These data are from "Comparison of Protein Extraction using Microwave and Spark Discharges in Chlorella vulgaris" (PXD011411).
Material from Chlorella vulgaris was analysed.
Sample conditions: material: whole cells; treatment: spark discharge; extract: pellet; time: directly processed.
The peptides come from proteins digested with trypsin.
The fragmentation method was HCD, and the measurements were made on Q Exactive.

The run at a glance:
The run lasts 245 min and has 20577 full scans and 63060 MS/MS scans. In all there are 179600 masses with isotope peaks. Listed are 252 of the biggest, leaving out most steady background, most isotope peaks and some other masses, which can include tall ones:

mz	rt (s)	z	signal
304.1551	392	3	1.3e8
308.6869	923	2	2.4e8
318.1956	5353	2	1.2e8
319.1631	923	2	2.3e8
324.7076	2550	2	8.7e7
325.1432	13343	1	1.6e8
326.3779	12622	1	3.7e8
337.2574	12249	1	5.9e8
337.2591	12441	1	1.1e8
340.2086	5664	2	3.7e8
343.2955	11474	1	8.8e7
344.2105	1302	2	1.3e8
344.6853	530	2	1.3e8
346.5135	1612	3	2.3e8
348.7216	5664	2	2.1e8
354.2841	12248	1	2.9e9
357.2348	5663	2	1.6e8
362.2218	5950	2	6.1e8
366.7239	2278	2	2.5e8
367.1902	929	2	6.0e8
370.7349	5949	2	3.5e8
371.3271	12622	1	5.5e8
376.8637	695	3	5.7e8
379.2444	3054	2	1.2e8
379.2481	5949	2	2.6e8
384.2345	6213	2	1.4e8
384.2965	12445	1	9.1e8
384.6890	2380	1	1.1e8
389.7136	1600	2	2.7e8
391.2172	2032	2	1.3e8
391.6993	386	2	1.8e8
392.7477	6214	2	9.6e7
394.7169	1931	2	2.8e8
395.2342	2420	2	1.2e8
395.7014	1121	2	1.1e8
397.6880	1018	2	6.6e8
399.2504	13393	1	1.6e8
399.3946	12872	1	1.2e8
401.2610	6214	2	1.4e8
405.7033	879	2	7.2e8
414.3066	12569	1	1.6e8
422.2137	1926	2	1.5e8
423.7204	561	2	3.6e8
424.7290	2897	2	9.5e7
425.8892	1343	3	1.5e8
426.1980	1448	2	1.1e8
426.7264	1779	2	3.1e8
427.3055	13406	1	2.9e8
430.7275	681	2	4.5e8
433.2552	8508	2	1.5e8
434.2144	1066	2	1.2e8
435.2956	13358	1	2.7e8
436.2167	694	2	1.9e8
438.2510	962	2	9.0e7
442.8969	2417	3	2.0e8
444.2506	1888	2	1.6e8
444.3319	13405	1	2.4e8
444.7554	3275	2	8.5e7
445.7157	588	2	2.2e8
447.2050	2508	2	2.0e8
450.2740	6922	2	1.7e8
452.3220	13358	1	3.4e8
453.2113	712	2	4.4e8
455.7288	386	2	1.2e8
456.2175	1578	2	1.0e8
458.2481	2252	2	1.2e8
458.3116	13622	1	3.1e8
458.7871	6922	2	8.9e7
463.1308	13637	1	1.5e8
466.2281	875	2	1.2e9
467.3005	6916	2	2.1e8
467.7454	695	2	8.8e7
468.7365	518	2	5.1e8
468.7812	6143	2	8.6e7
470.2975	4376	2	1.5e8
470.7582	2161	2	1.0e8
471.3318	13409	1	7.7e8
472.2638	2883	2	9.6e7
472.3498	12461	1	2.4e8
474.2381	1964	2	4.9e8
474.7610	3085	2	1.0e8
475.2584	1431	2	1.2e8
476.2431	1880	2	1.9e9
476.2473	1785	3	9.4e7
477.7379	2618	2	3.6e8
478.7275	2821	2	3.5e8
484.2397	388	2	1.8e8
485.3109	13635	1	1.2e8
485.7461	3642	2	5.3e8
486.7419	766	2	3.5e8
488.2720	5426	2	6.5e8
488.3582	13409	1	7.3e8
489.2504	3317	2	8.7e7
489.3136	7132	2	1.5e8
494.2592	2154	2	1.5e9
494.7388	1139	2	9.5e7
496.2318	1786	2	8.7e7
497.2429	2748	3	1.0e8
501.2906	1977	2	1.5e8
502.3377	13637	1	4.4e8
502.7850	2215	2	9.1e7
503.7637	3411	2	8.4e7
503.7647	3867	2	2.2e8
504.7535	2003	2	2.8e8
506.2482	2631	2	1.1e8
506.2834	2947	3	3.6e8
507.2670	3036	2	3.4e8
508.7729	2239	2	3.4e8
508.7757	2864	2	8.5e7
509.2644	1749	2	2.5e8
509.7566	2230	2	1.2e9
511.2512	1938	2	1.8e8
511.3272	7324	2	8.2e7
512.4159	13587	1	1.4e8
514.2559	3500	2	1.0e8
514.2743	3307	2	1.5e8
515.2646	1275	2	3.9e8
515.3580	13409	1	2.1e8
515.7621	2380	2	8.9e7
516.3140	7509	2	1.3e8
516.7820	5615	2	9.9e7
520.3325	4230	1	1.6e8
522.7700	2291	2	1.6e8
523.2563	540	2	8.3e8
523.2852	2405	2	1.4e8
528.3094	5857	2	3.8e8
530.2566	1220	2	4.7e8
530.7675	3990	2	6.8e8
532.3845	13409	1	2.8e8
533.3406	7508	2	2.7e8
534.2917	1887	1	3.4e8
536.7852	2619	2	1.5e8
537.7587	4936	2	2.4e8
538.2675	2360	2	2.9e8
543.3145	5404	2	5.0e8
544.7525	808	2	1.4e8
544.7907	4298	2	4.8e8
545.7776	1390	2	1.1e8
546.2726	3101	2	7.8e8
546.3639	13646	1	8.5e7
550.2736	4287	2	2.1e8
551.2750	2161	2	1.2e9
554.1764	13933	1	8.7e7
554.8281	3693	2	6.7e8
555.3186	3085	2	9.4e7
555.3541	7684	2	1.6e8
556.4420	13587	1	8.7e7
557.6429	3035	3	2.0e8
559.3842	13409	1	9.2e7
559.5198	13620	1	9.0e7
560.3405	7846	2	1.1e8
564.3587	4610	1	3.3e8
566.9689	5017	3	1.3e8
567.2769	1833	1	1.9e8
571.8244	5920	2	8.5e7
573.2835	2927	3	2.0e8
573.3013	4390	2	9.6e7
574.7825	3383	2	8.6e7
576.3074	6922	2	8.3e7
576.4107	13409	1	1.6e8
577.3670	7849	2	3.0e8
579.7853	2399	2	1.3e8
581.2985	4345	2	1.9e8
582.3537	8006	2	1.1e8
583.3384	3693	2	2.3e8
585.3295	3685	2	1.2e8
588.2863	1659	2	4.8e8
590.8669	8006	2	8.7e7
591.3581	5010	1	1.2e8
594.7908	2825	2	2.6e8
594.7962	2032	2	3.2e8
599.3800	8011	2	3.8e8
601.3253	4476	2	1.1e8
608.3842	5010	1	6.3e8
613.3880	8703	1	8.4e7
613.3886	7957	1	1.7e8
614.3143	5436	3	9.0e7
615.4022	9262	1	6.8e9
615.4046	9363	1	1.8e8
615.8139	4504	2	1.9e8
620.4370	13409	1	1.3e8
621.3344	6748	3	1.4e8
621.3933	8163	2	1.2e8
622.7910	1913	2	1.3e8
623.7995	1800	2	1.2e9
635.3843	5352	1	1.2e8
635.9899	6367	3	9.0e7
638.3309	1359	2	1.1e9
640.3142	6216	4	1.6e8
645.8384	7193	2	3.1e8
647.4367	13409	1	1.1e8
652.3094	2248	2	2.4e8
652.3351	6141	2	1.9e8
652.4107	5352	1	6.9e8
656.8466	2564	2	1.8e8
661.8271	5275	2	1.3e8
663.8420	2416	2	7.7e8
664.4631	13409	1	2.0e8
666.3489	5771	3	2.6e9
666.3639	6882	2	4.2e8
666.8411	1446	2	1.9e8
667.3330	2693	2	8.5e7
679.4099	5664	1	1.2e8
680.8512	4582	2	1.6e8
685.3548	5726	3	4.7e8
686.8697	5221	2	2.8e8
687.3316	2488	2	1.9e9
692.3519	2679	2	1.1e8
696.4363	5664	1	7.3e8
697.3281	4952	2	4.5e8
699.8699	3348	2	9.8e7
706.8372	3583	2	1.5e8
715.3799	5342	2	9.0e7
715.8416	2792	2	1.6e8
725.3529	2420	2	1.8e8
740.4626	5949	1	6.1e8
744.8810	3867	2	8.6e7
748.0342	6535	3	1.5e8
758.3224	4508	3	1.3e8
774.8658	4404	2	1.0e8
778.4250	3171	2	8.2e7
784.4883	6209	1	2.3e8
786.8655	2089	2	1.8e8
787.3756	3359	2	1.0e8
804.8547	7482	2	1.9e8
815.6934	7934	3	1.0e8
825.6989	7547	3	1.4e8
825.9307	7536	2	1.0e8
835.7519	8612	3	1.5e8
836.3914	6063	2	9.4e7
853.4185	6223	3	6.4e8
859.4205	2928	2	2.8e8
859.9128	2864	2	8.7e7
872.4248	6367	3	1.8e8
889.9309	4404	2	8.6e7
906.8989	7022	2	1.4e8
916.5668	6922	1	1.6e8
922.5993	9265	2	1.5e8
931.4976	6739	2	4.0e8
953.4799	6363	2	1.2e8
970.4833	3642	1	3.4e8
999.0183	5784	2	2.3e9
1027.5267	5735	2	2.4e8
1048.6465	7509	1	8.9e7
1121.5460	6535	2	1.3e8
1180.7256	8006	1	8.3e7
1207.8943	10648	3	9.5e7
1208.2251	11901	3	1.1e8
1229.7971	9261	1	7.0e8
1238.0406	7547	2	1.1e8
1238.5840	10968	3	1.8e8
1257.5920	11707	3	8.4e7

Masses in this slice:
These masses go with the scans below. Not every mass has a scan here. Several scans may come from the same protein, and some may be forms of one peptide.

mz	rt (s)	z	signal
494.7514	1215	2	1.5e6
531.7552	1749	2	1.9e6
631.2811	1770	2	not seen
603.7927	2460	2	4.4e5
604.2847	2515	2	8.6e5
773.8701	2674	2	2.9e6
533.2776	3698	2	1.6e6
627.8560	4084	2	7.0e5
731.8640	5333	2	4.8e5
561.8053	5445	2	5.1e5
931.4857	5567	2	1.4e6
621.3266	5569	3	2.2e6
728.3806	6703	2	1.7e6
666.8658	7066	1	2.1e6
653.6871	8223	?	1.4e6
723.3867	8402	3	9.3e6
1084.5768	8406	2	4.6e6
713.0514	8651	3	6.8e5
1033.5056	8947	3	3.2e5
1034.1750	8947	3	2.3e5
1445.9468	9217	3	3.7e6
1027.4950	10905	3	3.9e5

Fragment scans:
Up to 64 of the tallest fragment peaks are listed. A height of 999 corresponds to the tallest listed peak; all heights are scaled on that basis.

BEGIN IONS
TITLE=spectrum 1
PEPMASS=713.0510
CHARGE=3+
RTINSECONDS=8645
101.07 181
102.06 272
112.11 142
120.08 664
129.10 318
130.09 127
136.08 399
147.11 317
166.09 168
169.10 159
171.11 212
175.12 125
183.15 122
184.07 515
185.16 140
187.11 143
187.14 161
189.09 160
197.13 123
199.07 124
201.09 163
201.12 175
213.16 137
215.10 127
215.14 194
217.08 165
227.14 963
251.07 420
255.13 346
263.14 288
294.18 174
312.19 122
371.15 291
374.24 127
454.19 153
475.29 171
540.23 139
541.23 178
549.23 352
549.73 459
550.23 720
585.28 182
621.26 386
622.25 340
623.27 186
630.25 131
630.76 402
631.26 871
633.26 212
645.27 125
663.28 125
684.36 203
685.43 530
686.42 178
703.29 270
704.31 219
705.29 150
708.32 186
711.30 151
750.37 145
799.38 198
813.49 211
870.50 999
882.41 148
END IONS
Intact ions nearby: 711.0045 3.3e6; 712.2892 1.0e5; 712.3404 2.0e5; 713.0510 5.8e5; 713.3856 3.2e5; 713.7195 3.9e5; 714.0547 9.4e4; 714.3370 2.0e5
Proposed sequence: [+26.0157]-DLPTGDTLVDTLGGAPLTVQK
Conf.: 40%
Next best: none
Annotation: 101.07 is imm Q; 129.10 is y1-H2O; 130.09 is y1-NH3; 147.11 is y1; 227.14 is a2; 255.13 is b2; 294.18 is int LPT-H2O; 312.19 is int LPT; 371.15 is int PTGD; 374.24 is y3; 475.29 is y4; 585.28 is int PTGDTL; 685.43 is y6; 708.32 is b7-H2O; 813.49 is y8; 870.50 is y9

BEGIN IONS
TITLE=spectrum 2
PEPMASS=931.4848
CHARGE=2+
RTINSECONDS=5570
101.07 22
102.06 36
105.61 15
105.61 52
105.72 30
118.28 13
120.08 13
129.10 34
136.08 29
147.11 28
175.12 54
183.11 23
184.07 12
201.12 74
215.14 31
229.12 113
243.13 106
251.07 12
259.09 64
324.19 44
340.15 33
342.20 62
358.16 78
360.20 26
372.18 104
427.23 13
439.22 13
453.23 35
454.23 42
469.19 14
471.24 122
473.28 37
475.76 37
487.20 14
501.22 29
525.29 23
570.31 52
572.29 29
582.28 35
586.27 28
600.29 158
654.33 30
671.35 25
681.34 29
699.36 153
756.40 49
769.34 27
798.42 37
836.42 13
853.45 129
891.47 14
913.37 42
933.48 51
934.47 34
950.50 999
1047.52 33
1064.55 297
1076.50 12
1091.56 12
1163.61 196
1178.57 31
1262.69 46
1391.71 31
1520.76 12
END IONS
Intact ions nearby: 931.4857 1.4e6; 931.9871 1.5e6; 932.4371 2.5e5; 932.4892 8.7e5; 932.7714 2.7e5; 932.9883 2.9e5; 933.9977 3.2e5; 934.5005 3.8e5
Proposed sequence: EVLEEVVNPPPGELGQR
Conf.: 99%
Next best: none
Annotation: 101.07 is imm Q; 102.06 is a1; 175.12 is y1; 201.12 is a2; 215.14 is int LE-CO; 229.12 is b2; 243.13 is int LE; 259.09 is int EE; 324.19 is b3-H2O; 340.15 is int EEV-H2O; 342.20 is b3; 358.16 is int EEV; 360.20 is y3; 372.18 is int LEE; 427.23 is y8++; 453.23 is b4-H2O; 471.24 is b4; 473.28 is y4; 475.76 is y9++; 572.29 is a5; 582.28 is b5-H2O; 600.29 is b5; 681.34 is b6-H2O; 699.36 is b6; 756.40 is y7; 798.42 is b7; 836.42 is y8-NH3; 853.45 is y8; 933.48 is y9-NH3; 950.50 is y9; 1047.52 is y10-NH3; 1064.55 is y10; 1163.61 is y11; 1262.69 is y12; 1391.71 is y13; 1520.76 is y14

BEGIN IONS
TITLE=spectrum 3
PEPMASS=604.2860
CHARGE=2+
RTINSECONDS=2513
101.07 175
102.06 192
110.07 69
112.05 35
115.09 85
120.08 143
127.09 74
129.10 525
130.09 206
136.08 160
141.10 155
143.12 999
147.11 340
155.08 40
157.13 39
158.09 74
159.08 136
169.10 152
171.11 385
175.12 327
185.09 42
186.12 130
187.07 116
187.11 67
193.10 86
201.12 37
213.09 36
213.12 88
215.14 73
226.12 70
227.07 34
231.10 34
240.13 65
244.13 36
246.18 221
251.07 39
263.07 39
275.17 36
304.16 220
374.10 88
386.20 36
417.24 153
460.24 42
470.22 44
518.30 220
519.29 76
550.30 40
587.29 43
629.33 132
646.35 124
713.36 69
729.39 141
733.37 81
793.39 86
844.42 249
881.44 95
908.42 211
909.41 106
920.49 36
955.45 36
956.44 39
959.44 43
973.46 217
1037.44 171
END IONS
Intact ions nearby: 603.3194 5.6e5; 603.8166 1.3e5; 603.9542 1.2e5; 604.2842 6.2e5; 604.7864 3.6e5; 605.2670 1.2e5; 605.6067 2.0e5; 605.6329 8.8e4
Proposed sequence: GLEDM[+15.9949]QTIER
Conf.: 99%
Next best: none
Annotation: 101.07 is imm Q; 102.06 is imm E; 143.12 is a2; 158.09 is y1-NH3; 171.11 is b2; 175.12 is y1; 304.16 is y2; 417.24 is y3; 518.30 is y4; 629.33 is y5-NH3; 646.35 is y5; 729.39 is y6-CH4SO; 793.39 is y6; 844.42 is y7-CH4SO; 908.42 is y7; 973.46 is y8-CH4SO

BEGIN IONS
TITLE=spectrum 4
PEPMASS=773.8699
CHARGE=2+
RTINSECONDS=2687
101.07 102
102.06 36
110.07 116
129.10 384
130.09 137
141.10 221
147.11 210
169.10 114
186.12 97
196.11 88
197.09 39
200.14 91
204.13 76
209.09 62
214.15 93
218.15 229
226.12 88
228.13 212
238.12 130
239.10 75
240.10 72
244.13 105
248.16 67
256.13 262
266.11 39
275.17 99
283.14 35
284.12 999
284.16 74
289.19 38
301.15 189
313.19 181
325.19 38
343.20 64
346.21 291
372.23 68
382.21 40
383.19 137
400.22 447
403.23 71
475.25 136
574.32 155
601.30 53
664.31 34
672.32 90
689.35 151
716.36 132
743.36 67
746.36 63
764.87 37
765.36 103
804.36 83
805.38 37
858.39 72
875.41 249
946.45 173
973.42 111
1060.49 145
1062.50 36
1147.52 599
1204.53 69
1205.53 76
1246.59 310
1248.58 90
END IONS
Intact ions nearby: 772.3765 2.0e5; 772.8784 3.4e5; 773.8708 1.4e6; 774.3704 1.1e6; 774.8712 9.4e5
Proposed sequence: unknown

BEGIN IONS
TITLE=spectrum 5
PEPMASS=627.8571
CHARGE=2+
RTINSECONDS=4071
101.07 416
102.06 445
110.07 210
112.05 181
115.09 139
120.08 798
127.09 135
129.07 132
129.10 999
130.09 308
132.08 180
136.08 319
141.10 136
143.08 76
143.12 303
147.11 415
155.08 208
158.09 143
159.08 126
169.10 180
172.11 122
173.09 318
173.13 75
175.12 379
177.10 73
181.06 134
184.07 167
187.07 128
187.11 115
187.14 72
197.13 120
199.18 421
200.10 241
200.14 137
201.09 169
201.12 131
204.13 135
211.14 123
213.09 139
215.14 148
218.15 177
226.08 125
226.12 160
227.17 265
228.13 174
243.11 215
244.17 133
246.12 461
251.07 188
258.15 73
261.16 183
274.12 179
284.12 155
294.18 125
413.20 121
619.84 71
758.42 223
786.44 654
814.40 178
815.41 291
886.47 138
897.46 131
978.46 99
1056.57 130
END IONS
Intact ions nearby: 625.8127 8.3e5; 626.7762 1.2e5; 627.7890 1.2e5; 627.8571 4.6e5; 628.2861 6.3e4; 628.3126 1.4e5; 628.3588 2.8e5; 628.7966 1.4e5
Proposed sequence: ILNQPLSDIGGK
Conf.: 90%
Next best: none
Annotation: 101.07 is imm Q; 129.10 is y1-H2O; 130.09 is y1-NH3; 147.11 is y1; 187.11 is y2-NH3; 199.18 is a2; 204.13 is y2; 227.17 is b2; 261.16 is y3; 786.44 is y8; 897.46 is y9-NH3

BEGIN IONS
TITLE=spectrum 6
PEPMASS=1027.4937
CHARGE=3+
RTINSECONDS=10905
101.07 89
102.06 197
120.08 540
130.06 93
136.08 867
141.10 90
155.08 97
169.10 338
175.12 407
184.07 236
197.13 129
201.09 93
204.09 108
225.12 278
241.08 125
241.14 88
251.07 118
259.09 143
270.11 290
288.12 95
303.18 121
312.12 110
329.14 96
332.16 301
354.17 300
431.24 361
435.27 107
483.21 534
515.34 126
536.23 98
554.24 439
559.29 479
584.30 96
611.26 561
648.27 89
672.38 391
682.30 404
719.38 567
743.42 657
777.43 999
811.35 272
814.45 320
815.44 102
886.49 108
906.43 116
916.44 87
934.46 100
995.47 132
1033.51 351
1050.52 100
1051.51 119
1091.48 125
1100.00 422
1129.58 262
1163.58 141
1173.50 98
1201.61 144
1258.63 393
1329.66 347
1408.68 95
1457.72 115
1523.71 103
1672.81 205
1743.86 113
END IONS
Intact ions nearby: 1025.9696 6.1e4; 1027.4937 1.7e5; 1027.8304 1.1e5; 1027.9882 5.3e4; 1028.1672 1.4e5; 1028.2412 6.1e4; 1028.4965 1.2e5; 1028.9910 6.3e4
Proposed sequence: [-17.0265]-QLEEAGAELAAAEAASQQAESDLAALQQQR
Conf.: 99%
Next best: none
Annotation: 101.07 is imm Q; 102.06 is imm E; 175.12 is y1; 197.13 is a2; 201.09 is int EA; 225.12 is b2; 241.08 is int EE-H2O; 259.09 is int EE; 270.11 is int AES-H2O; 288.12 is int AES; 303.18 is y2; 329.14 is int QAE; 354.17 is b3; 431.24 is y3; 483.21 is b4; 536.23 is b5-H2O; 554.24 is b5; 559.29 is y4; 611.26 is b6; 672.38 is y5; 682.30 is b7; 743.42 is y6; 811.35 is b8; 814.45 is y7; 906.43 is b9-H2O; 995.47 is b10; 1129.58 is y10; 1258.63 is y11; 1329.66 is y12; 1408.68 is b15; 1457.72 is y13; 1672.81 is y15; 1743.86 is y16

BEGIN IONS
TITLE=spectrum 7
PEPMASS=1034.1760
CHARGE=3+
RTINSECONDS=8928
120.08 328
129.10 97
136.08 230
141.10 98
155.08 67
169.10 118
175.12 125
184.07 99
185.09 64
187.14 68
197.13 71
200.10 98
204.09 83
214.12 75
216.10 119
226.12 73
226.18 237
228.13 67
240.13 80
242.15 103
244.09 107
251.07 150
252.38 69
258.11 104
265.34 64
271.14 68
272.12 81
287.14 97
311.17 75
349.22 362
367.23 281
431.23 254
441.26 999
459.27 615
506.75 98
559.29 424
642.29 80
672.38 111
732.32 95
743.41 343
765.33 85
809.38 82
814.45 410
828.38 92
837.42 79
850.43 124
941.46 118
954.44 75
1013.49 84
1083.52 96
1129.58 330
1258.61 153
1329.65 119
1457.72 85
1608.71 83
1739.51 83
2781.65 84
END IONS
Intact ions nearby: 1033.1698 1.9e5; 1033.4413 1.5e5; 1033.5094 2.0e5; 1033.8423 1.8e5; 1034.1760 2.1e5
Proposed sequence: QLEEAGAELAAAEAASQQAESDLAALQQQR isolated at M+3
Conf.: 90%
Next best: none
Annotation: 175.12 is y1; 200.10 is int AGA; 214.12 is int AAA; 242.15 is b2; 258.11 is int EAG; 272.12 is int AAE; 431.23 is y3; 559.29 is y4; 672.38 is y5; 743.41 is y6; 814.45 is y7; 828.38 is b8; 941.46 is b9; 1083.52 is b11; 1129.58 is y10; 1329.65 is y12; 1457.72 is y13

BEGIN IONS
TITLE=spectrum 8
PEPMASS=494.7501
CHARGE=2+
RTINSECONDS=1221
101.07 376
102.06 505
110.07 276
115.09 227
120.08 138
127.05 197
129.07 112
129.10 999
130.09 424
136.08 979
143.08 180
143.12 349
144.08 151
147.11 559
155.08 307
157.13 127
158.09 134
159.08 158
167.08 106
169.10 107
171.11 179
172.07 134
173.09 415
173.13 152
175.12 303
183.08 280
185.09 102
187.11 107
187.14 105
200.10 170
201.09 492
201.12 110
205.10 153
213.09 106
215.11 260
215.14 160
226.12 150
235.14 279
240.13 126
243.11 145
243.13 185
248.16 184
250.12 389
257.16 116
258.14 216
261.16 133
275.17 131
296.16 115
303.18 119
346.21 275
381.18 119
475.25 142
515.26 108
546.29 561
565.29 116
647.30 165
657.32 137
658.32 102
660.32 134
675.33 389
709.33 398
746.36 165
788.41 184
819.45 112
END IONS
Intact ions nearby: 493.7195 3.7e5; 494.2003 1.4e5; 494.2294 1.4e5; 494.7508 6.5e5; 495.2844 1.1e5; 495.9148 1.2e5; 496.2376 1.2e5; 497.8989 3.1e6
Proposed sequence: EALEAEAQK
Conf.: 99%
Next best: none
Annotation: 101.07 is imm Q; 102.06 is a1; 129.10 is y1-H2O; 130.09 is y1-NH3; 147.11 is y1; 173.09 is a2; 183.08 is b2-H2O; 201.09 is b2; 257.16 is y2-H2O; 258.14 is y2-NH3; 275.17 is y2; 296.16 is b3-H2O; 346.21 is y3; 475.25 is y4; 546.29 is y5; 657.32 is y6-H2O; 675.33 is y6; 788.41 is y7

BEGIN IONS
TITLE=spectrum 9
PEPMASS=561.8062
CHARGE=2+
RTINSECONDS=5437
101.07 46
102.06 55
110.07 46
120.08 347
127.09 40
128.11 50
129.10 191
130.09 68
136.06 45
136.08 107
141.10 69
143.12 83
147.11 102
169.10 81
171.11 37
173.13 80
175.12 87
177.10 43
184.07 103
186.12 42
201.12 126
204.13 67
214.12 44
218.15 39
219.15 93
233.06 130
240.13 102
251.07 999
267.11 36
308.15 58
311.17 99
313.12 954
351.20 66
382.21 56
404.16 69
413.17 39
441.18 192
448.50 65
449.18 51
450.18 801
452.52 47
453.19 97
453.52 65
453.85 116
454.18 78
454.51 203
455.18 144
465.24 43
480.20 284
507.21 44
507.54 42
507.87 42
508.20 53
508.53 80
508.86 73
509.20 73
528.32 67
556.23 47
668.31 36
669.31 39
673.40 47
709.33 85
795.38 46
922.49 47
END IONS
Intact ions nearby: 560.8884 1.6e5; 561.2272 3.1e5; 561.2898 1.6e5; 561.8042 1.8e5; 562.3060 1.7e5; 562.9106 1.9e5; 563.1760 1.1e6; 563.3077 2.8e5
Proposed sequence: VTTELDIFGK
Conf.: 90%
Next best: none
Annotation: 102.06 is imm E; 120.08 is imm F; 129.10 is y1-H2O; 130.09 is y1-NH3; 147.11 is y1; 173.13 is a2; 186.12 is y2-H2O; 201.12 is b2; 204.13 is y2; 351.20 is y3; 922.49 is y8

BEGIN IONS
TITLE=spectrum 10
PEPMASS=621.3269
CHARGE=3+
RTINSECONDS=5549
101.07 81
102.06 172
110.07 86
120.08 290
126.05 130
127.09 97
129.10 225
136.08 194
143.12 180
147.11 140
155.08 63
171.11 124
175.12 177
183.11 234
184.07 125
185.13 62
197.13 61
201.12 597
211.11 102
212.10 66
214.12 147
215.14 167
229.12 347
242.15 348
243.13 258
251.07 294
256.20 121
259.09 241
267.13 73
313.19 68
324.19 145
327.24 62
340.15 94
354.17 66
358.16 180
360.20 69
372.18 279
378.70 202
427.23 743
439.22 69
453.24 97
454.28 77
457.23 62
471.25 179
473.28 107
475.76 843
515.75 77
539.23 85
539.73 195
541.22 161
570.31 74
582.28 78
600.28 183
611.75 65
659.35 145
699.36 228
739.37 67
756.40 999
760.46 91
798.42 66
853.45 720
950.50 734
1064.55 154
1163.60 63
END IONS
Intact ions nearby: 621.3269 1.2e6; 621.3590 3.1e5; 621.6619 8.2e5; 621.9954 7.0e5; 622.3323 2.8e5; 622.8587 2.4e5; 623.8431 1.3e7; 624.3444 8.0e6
The same neutral mass as scan 2, at another charge and at about the same time. Recurring here: scan 2's y3, y4, y7, y8, y8++, y9, y9++ and y10.
Proposed sequence: EVLEEVVNPPPGELGQR
Conf.: 99%
Next best: none
Annotation: 101.07 is imm Q; 102.06 is a1; 127.09 is int PG-CO; 143.12 is int LG-CO; 155.08 is int PG; 171.11 is int LG; 175.12 is y1; 201.12 is a2; 211.11 is b2-H2O; 212.10 is int NP; 214.12 is int VN; 215.14 is int LE-CO; 229.12 is b2; 243.13 is int LE; 259.09 is int EE; 313.19 is int VVN; 324.19 is b3-H2O; 340.15 is int EEV-H2O; 358.16 is int EEV; 360.20 is y3; 372.18 is int LEE; 378.70 is y7++; 427.23 is y8++; 453.24 is b4-H2O; 457.23 is int EEVV; 471.25 is b4; 473.28 is y4; 475.76 is y9++; 582.28 is b5-H2O; 600.28 is b5; 659.35 is y6; 699.36 is b6; 739.37 is y7-NH3; 756.40 is y7; 798.42 is b7; 853.45 is y8; 950.50 is y9; 1064.55 is y10

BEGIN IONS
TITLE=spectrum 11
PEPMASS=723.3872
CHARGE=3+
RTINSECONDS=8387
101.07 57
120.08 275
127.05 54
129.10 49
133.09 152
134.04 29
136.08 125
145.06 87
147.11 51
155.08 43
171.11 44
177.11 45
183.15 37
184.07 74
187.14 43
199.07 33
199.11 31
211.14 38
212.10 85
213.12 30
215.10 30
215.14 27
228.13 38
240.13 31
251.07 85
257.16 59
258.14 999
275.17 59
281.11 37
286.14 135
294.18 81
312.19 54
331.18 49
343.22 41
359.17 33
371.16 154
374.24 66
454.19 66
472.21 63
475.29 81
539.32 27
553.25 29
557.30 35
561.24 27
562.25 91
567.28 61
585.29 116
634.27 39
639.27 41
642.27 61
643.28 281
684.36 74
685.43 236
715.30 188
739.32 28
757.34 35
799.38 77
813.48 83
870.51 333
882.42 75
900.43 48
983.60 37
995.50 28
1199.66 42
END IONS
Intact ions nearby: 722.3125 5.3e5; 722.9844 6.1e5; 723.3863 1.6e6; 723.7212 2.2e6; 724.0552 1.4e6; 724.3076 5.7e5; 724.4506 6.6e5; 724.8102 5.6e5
Proposed sequence: [+57.0215]-DLPTGDTLVDTLGGAPLTVQK
Conf.: 70%
Next best: none
Annotation: 101.07 is imm Q; 129.10 is y1-H2O; 145.06 is a1; 147.11 is y1; 171.11 is int LG; 183.15 is int LP-CO; 187.14 is int TL-CO; 199.11 is int PT; 211.14 is int LP; 215.10 is int VD; 215.14 is int TL; 228.13 is int VQ; 257.16 is y2-H2O; 258.14 is a2; 275.17 is y2; 286.14 is b2; 294.18 is int LPT-H2O; 312.19 is int LPT; 343.22 is y6++; 371.16 is int PTGD; 374.24 is y3; 472.21 is int PTGDT; 475.29 is y4; 539.32 is int PLTVQ; 585.29 is int PTGDTL; 685.43 is y6; 739.32 is b7-H2O; 757.34 is b7; 813.48 is y8; 870.51 is y9; 983.60 is y10; 1199.66 is y12

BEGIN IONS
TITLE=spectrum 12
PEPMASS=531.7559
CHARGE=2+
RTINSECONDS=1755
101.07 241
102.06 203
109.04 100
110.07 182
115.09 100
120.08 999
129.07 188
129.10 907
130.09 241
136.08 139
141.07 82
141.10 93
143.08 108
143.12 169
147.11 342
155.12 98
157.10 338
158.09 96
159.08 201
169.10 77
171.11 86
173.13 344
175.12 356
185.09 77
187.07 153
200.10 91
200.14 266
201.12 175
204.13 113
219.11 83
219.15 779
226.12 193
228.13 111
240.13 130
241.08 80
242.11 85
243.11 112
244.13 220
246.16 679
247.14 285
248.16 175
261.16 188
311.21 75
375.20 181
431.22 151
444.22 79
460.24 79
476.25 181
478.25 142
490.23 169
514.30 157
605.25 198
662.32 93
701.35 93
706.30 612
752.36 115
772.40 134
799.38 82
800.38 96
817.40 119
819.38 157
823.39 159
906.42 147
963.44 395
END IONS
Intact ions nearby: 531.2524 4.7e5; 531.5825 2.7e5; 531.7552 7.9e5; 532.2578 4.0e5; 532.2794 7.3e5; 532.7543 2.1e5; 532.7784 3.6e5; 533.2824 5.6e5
Proposed sequence: VGSLTDEDAR
Conf.: 99%
Next best: none
Annotation: 102.06 is imm E; 129.10 is a2; 157.10 is b2; 158.09 is y1-NH3; 175.12 is y1; 226.12 is b3-H2O; 244.13 is b3; 246.16 is y2; 490.23 is y4; 605.25 is y5; 706.30 is y6; 819.38 is y7; 906.42 is y8; 963.44 is y9

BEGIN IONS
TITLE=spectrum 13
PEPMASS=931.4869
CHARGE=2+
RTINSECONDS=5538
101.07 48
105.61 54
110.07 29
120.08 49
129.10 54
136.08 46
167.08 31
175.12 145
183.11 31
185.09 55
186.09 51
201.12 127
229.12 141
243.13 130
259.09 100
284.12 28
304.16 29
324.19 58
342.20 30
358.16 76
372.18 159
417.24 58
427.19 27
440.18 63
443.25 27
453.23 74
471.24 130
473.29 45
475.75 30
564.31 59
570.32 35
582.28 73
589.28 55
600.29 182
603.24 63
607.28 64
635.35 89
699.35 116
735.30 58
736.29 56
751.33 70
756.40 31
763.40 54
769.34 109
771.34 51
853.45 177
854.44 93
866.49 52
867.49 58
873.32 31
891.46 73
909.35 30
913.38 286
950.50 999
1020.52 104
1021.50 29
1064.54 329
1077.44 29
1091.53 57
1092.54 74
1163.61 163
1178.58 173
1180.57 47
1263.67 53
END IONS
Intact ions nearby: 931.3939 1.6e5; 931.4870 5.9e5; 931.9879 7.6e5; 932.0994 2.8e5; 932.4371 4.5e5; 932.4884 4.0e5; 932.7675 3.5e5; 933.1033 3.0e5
The same neutral mass as scan 10, in a different charge state and at about the same time. Shared peaks include that scan's b6, y1, y4, y7, y8, y9, y9++ and y10.
Proposed sequence: EVLEEVVNPPPGELGQR
Conf.: 99%
Next best: none
Annotation: 101.07 is imm Q; 175.12 is y1; 186.09 is int GQ; 201.12 is a2; 229.12 is b2; 243.13 is int LE; 259.09 is int EE; 284.12 is int PGE; 324.19 is b3-H2O; 342.20 is b3; 358.16 is int EEV; 372.18 is int LEE; 443.25 is a4; 453.23 is b4-H2O; 471.24 is b4; 473.29 is y4; 475.75 is y9++; 582.28 is b5-H2O; 600.29 is b5; 699.35 is b6; 756.40 is y7; 853.45 is y8; 950.50 is y9; 1064.54 is y10; 1163.61 is y11

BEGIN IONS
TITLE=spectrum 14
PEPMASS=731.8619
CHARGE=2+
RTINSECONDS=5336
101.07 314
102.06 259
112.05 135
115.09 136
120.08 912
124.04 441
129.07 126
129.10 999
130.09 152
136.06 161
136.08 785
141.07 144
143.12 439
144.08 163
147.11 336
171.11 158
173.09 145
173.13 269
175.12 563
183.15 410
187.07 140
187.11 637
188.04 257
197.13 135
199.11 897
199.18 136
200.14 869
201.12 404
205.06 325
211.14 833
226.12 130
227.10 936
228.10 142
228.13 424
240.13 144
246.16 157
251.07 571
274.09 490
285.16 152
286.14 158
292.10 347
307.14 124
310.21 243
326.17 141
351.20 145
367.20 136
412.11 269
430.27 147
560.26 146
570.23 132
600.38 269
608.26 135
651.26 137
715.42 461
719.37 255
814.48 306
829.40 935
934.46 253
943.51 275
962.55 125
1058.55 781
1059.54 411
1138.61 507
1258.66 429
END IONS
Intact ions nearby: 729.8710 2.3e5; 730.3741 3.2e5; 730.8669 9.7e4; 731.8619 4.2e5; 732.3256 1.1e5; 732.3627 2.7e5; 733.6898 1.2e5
Proposed sequence: GM[+15.9949]SIDEVDAVAALR
Conf.: 99%
Next best: none
Annotation: 102.06 is imm E; 141.07 is b2-CH4SO; 175.12 is y1; 205.06 is b2; 228.10 is b3-CH4SO; 274.09 is b3-H2O; 292.10 is b3; 430.27 is y4; 600.38 is y6; 715.42 is y7; 814.48 is y8; 943.51 is y9; 1058.55 is y10; 1258.66 is y12

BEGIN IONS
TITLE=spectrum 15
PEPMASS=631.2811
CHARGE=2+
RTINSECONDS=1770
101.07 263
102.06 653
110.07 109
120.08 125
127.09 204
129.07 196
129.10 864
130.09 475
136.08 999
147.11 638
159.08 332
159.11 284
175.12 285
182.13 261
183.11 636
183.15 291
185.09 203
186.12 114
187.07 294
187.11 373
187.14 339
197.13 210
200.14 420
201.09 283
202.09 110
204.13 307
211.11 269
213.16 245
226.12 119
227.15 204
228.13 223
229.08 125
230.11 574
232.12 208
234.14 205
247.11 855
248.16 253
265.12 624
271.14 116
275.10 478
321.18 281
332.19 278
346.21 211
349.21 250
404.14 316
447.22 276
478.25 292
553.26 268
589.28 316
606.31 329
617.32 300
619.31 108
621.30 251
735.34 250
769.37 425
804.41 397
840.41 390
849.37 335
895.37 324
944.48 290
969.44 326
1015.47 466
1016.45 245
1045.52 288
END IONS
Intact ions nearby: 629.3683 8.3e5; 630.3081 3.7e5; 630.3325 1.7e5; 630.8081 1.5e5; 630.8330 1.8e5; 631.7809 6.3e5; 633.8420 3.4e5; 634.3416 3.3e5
Proposed sequence: EYEAYQETTK
Conf.: 99%
Next best: none
Annotation: 101.07 is imm Q; 102.06 is a1; 129.10 is y1-H2O; 130.09 is y1-NH3; 136.08 is imm Y; 147.11 is y1; 248.16 is y2; 265.12 is a2; 275.10 is b2-H2O; 349.21 is y3; 404.14 is b3-H2O; 478.25 is y4; 589.28 is y5-NH3; 606.31 is y5; 769.37 is y6; 840.41 is y7; 969.44 is y8

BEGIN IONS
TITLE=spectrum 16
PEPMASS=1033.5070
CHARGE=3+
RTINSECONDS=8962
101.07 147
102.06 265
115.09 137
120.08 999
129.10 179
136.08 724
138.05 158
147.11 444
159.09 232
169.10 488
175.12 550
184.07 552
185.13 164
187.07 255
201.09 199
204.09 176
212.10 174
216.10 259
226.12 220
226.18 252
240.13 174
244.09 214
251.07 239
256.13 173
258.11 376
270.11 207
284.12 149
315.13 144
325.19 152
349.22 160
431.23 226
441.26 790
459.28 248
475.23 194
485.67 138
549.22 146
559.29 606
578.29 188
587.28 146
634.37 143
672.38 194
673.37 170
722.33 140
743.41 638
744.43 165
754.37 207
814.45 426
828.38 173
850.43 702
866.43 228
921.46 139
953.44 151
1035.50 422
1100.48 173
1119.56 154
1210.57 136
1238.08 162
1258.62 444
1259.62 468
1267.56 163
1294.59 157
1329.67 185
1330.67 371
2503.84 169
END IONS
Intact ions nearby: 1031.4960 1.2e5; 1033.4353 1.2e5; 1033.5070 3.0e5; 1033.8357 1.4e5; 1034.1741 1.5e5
Proposed sequence: QLEEAGAELAAAEAASQQAESDLAALQQQR isolated at M+1
Conf.: 90%
Next best: none
Annotation: 101.07 is a1; 102.06 is imm E; 175.12 is y1; 258.11 is int EAG; 431.23 is y3; 559.29 is y4; 672.38 is y5; 743.41 is y6; 814.45 is y7; 1329.67 is y12; 1330.67 is y12 isotope

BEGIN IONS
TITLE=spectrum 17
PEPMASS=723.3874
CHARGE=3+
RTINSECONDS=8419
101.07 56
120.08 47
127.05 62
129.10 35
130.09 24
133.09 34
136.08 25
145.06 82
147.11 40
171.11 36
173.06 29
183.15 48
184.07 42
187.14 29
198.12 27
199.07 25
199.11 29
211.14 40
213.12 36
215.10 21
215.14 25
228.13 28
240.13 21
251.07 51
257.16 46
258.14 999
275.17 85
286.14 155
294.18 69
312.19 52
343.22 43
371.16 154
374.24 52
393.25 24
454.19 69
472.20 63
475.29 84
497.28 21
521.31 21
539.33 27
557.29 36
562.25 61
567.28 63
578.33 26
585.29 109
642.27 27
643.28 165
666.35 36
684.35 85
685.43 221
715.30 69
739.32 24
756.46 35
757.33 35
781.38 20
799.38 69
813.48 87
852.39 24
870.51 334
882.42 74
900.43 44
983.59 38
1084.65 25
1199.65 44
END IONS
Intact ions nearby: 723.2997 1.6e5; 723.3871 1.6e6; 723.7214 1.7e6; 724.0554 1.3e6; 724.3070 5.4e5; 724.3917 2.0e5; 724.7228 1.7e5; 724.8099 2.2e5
Proposed sequence: [+57.0215]-DLPTGDTLVDTLGGAPLTVQK
Conf.: 85%
Next best: none
Annotation: 101.07 is imm Q; 129.10 is y1-H2O; 130.09 is y1-NH3; 145.06 is a1; 147.11 is y1; 171.11 is int LG; 173.06 is b1; 183.15 is int LP-CO; 187.14 is int TL-CO; 199.11 is int PT; 211.14 is int LP; 215.10 is int VD; 215.14 is int TL; 228.13 is int VQ; 257.16 is y2-H2O; 258.14 is a2; 275.17 is y2; 286.14 is b2; 294.18 is int LPT-H2O; 312.19 is int LPT; 343.22 is y6++; 371.16 is int PTGD; 374.24 is y3; 472.20 is int PTGDT; 475.29 is y4; 585.29 is int PTGDTL; 685.43 is y6; 739.32 is b7-H2O; 756.46 is y7; 757.33 is b7; 813.48 is y8; 870.51 is y9; 983.59 is y10; 1199.65 is y12

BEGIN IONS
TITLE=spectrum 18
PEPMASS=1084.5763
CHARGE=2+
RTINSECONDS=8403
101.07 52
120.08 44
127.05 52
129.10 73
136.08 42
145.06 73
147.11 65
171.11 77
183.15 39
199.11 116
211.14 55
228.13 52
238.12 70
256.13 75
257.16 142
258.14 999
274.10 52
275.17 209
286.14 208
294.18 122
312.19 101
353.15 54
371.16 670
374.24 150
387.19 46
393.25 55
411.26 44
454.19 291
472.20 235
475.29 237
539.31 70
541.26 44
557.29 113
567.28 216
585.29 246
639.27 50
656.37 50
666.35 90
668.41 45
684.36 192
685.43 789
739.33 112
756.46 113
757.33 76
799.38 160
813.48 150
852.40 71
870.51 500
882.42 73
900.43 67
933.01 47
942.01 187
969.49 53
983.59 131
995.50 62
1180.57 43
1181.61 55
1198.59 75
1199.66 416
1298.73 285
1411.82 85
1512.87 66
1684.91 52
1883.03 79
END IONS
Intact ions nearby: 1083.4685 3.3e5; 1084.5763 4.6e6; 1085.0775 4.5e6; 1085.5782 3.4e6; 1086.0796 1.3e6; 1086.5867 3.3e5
Proposed sequence: [+57.0215]-DLPTGDTLVDTLGGAPLTVQK
Conf.: 45%
Next best: D[+57.0215]LPTGDTLVDTLGGAPLTVQK (20%)
The fragments leave the site open.
Annotation (first sequence): 101.07 is imm Q; 129.10 is y1-H2O; 145.06 is a1; 147.11 is y1; 171.11 is int LG; 183.15 is int LP-CO; 199.11 is int PT; 211.14 is int LP; 228.13 is int VQ; 238.12 is int PTG-H2O; 256.13 is int PTG; 257.16 is y2-H2O; 258.14 is a2; 274.10 is int TGD; 275.17 is y2; 286.14 is b2; 294.18 is int LPT-H2O; 312.19 is int LPT; 371.16 is int PTGD; 374.24 is y3; 387.19 is int GDTL; 411.26 is int PLTV; 472.20 is int PTGDT; 475.29 is y4; 541.26 is b5; 585.29 is int PTGDTL; 685.43 is y6; 739.33 is b7-H2O; 756.46 is y7; 757.33 is b7; 813.48 is y8; 852.40 is b8-H2O; 870.51 is y9; 933.01 is y19-H2O++; 942.01 is y19++; 969.49 is b9; 983.59 is y10; 1199.66 is y12; 1298.73 is y13; 1411.82 is y14; 1512.87 is y15; 1684.91 is y17; 1883.03 is y19

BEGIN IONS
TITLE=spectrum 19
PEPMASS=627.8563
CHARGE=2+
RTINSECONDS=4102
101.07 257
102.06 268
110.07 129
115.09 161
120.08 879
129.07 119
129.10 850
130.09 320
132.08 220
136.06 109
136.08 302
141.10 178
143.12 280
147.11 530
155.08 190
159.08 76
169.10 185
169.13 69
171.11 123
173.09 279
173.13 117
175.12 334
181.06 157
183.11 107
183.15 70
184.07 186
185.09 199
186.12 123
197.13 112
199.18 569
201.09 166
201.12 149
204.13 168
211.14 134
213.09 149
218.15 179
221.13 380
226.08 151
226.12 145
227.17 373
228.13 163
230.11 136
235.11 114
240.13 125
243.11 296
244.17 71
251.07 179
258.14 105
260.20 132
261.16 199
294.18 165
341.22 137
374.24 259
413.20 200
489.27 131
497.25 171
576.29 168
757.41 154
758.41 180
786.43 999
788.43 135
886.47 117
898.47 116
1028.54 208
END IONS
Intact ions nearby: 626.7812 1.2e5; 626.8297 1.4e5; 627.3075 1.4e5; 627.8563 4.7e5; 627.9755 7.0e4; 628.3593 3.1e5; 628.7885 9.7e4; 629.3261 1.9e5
The same precursor as scan 5. The peaks in common include that scan's b2, y1, y2, y3 and y8.
Proposed sequence: ILNQPLSDIGGK
Conf.: 99%
Next best: none
Annotation: 101.07 is imm Q; 129.10 is y1-H2O; 130.09 is y1-NH3; 147.11 is y1; 186.12 is y2-H2O; 199.18 is a2; 204.13 is y2; 227.17 is b2; 228.13 is int IGG; 261.16 is y3; 341.22 is b3; 374.24 is y4; 413.20 is int PLSD; 489.27 is y5; 576.29 is y6; 786.43 is y8; 1028.54 is y10

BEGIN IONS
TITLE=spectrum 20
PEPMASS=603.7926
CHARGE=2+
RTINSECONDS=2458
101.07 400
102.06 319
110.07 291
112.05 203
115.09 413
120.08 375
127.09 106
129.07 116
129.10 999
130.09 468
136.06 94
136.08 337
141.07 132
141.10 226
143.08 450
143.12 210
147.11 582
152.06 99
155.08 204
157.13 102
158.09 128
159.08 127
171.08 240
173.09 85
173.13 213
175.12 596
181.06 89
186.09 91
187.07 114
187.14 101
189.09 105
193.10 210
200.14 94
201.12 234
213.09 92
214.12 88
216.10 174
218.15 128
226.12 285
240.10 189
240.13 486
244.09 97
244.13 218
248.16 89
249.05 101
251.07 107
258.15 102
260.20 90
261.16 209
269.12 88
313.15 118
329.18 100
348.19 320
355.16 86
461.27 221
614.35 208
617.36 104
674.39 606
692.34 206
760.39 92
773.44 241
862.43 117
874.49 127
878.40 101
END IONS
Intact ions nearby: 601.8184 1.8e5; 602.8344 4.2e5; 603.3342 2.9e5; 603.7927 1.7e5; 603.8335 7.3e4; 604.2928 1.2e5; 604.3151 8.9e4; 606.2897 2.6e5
Proposed sequence: GSLADAAANAM[+15.9949]AK
Conf.: 80%
Next best: none
Annotation: 129.10 is y1-H2O; 130.09 is y1-NH3; 147.11 is y1; 200.14 is y2-H2O; 201.12 is y2-NH3; 218.15 is y2; 240.13 is b3-H2O; 258.15 is b3; 329.18 is b4; 692.34 is y7; 878.40 is y9

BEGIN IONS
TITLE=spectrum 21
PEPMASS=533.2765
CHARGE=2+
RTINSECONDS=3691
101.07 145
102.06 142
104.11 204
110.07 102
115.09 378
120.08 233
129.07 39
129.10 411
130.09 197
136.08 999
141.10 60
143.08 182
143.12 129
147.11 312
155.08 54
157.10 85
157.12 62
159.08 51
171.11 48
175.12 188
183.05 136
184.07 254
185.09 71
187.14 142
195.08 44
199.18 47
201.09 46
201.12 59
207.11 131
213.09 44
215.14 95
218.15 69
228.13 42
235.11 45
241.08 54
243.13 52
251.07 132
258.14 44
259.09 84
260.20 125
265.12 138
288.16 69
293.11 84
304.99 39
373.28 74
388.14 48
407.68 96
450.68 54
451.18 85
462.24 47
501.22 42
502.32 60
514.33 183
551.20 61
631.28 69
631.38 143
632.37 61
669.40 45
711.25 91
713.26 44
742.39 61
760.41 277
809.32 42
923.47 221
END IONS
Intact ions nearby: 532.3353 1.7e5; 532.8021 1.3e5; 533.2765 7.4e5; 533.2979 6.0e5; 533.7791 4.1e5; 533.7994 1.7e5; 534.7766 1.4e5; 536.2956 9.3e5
Proposed sequence: AAYEEELLK
Conf.: 99%
Next best: none
Annotation: 102.06 is imm E; 115.09 is a2; 129.10 is y1-H2O; 130.09 is y1-NH3; 136.08 is imm Y; 143.08 is b2; 147.11 is y1; 260.20 is y2; 373.28 is y3; 388.14 is int EEE; 462.24 is y7++; 501.22 is int EEEL; 502.32 is y4; 551.20 is int YEEE; 742.39 is y6-H2O; 760.41 is y6; 923.47 is y7

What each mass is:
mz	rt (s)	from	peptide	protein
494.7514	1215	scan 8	EALEAEAQK	RCK N-terminal domain-containing protein (A0A9D4TQU1)
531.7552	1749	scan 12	VGSLTDEDAR	Porphobilinogen deaminase, chloroplastic (A0A9D4TSP1)
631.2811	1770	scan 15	EYEAYQETTK	Uncharacterized protein (A0A9D4TZ75)
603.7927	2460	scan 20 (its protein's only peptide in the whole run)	GSLADAAANAM[+15.9949]AK (uncertain)	phosphoenolpyruvate carboxylase (A0A9D4TQ04), if the peptide is right (rests on one peptide)
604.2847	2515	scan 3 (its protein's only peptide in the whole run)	GLEDM[+15.9949]QTIER	Uncharacterized protein (A0A9D4TGP4) (rests on one peptide)
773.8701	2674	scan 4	unlabelled	-
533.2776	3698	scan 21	AAYEEELLK	Uncharacterized protein (A0A9D4TZ75)
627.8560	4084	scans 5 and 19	ILNQPLSDIGGK	Porphobilinogen deaminase, chloroplastic (A0A9D4TSP1)
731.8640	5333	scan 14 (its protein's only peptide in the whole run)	GM[+15.9949]SIDEVDAVAALR	CG-1 domain-containing protein (A0A9D4TKE0) (rests on one peptide)
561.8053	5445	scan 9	VTTELDIFGK	KOW domain-containing protein (A0A9D4Z046)
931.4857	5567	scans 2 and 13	EVLEEVVNPPPGELGQR	Uncharacterized protein (A0A9D4TZ75)
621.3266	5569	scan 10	EVLEEVVNPPPGELGQR	Uncharacterized protein (A0A9D4TZ75)
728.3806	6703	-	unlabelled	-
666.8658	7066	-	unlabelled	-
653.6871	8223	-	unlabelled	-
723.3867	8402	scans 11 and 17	[+57.0215]-DLPTGDTLVDTLGGAPLTVQK	FAS1 domain-containing protein (A0A9D4TXN0)
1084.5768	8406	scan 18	[+57.0215]-DLPTGDTLVDTLGGAPLTVQK (only a guess)	FAS1 domain-containing protein (A0A9D4TXN0), if the peptide is right
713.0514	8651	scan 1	[+26.0157]-DLPTGDTLVDTLGGAPLTVQK (only a guess)	FAS1 domain-containing protein (A0A9D4TXN0), if the peptide is right
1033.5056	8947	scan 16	QLEEAGAELAAAEAASQQAESDLAALQQQR isolated at M+1	RCK N-terminal domain-containing protein (A0A9D4TQU1)
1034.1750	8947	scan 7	QLEEAGAELAAAEAASQQAESDLAALQQQR isolated at M+3	RCK N-terminal domain-containing protein (A0A9D4TQU1)
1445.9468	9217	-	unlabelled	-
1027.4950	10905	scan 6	[-17.0265]-QLEEAGAELAAAEAASQQAESDLAALQQQR	RCK N-terminal domain-containing protein (A0A9D4TQU1)

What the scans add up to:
- Scans 2, 10, 13, 15 and 21: 3 peptides of Uncharacterized protein (D9Q98_000921, A0A9D4TZ75). These scans cover residues 61-77, 189-197 and 203-212 of its 219 residues.
- Scans 5, 12 and 19: 2 peptides of Porphobilinogen deaminase, chloroplastic (D9Q98_004163, A0A9D4TSP1). These scans cover residues 94-105 and 323-332 of its 355 residues.
- Scans 6, 7, 8 and 16: 2 peptides of RCK N-terminal domain-containing protein (D9Q98_003772, A0A9D4TQU1). These scans cover residues 117-125 and 143-172 of its 1071 residues.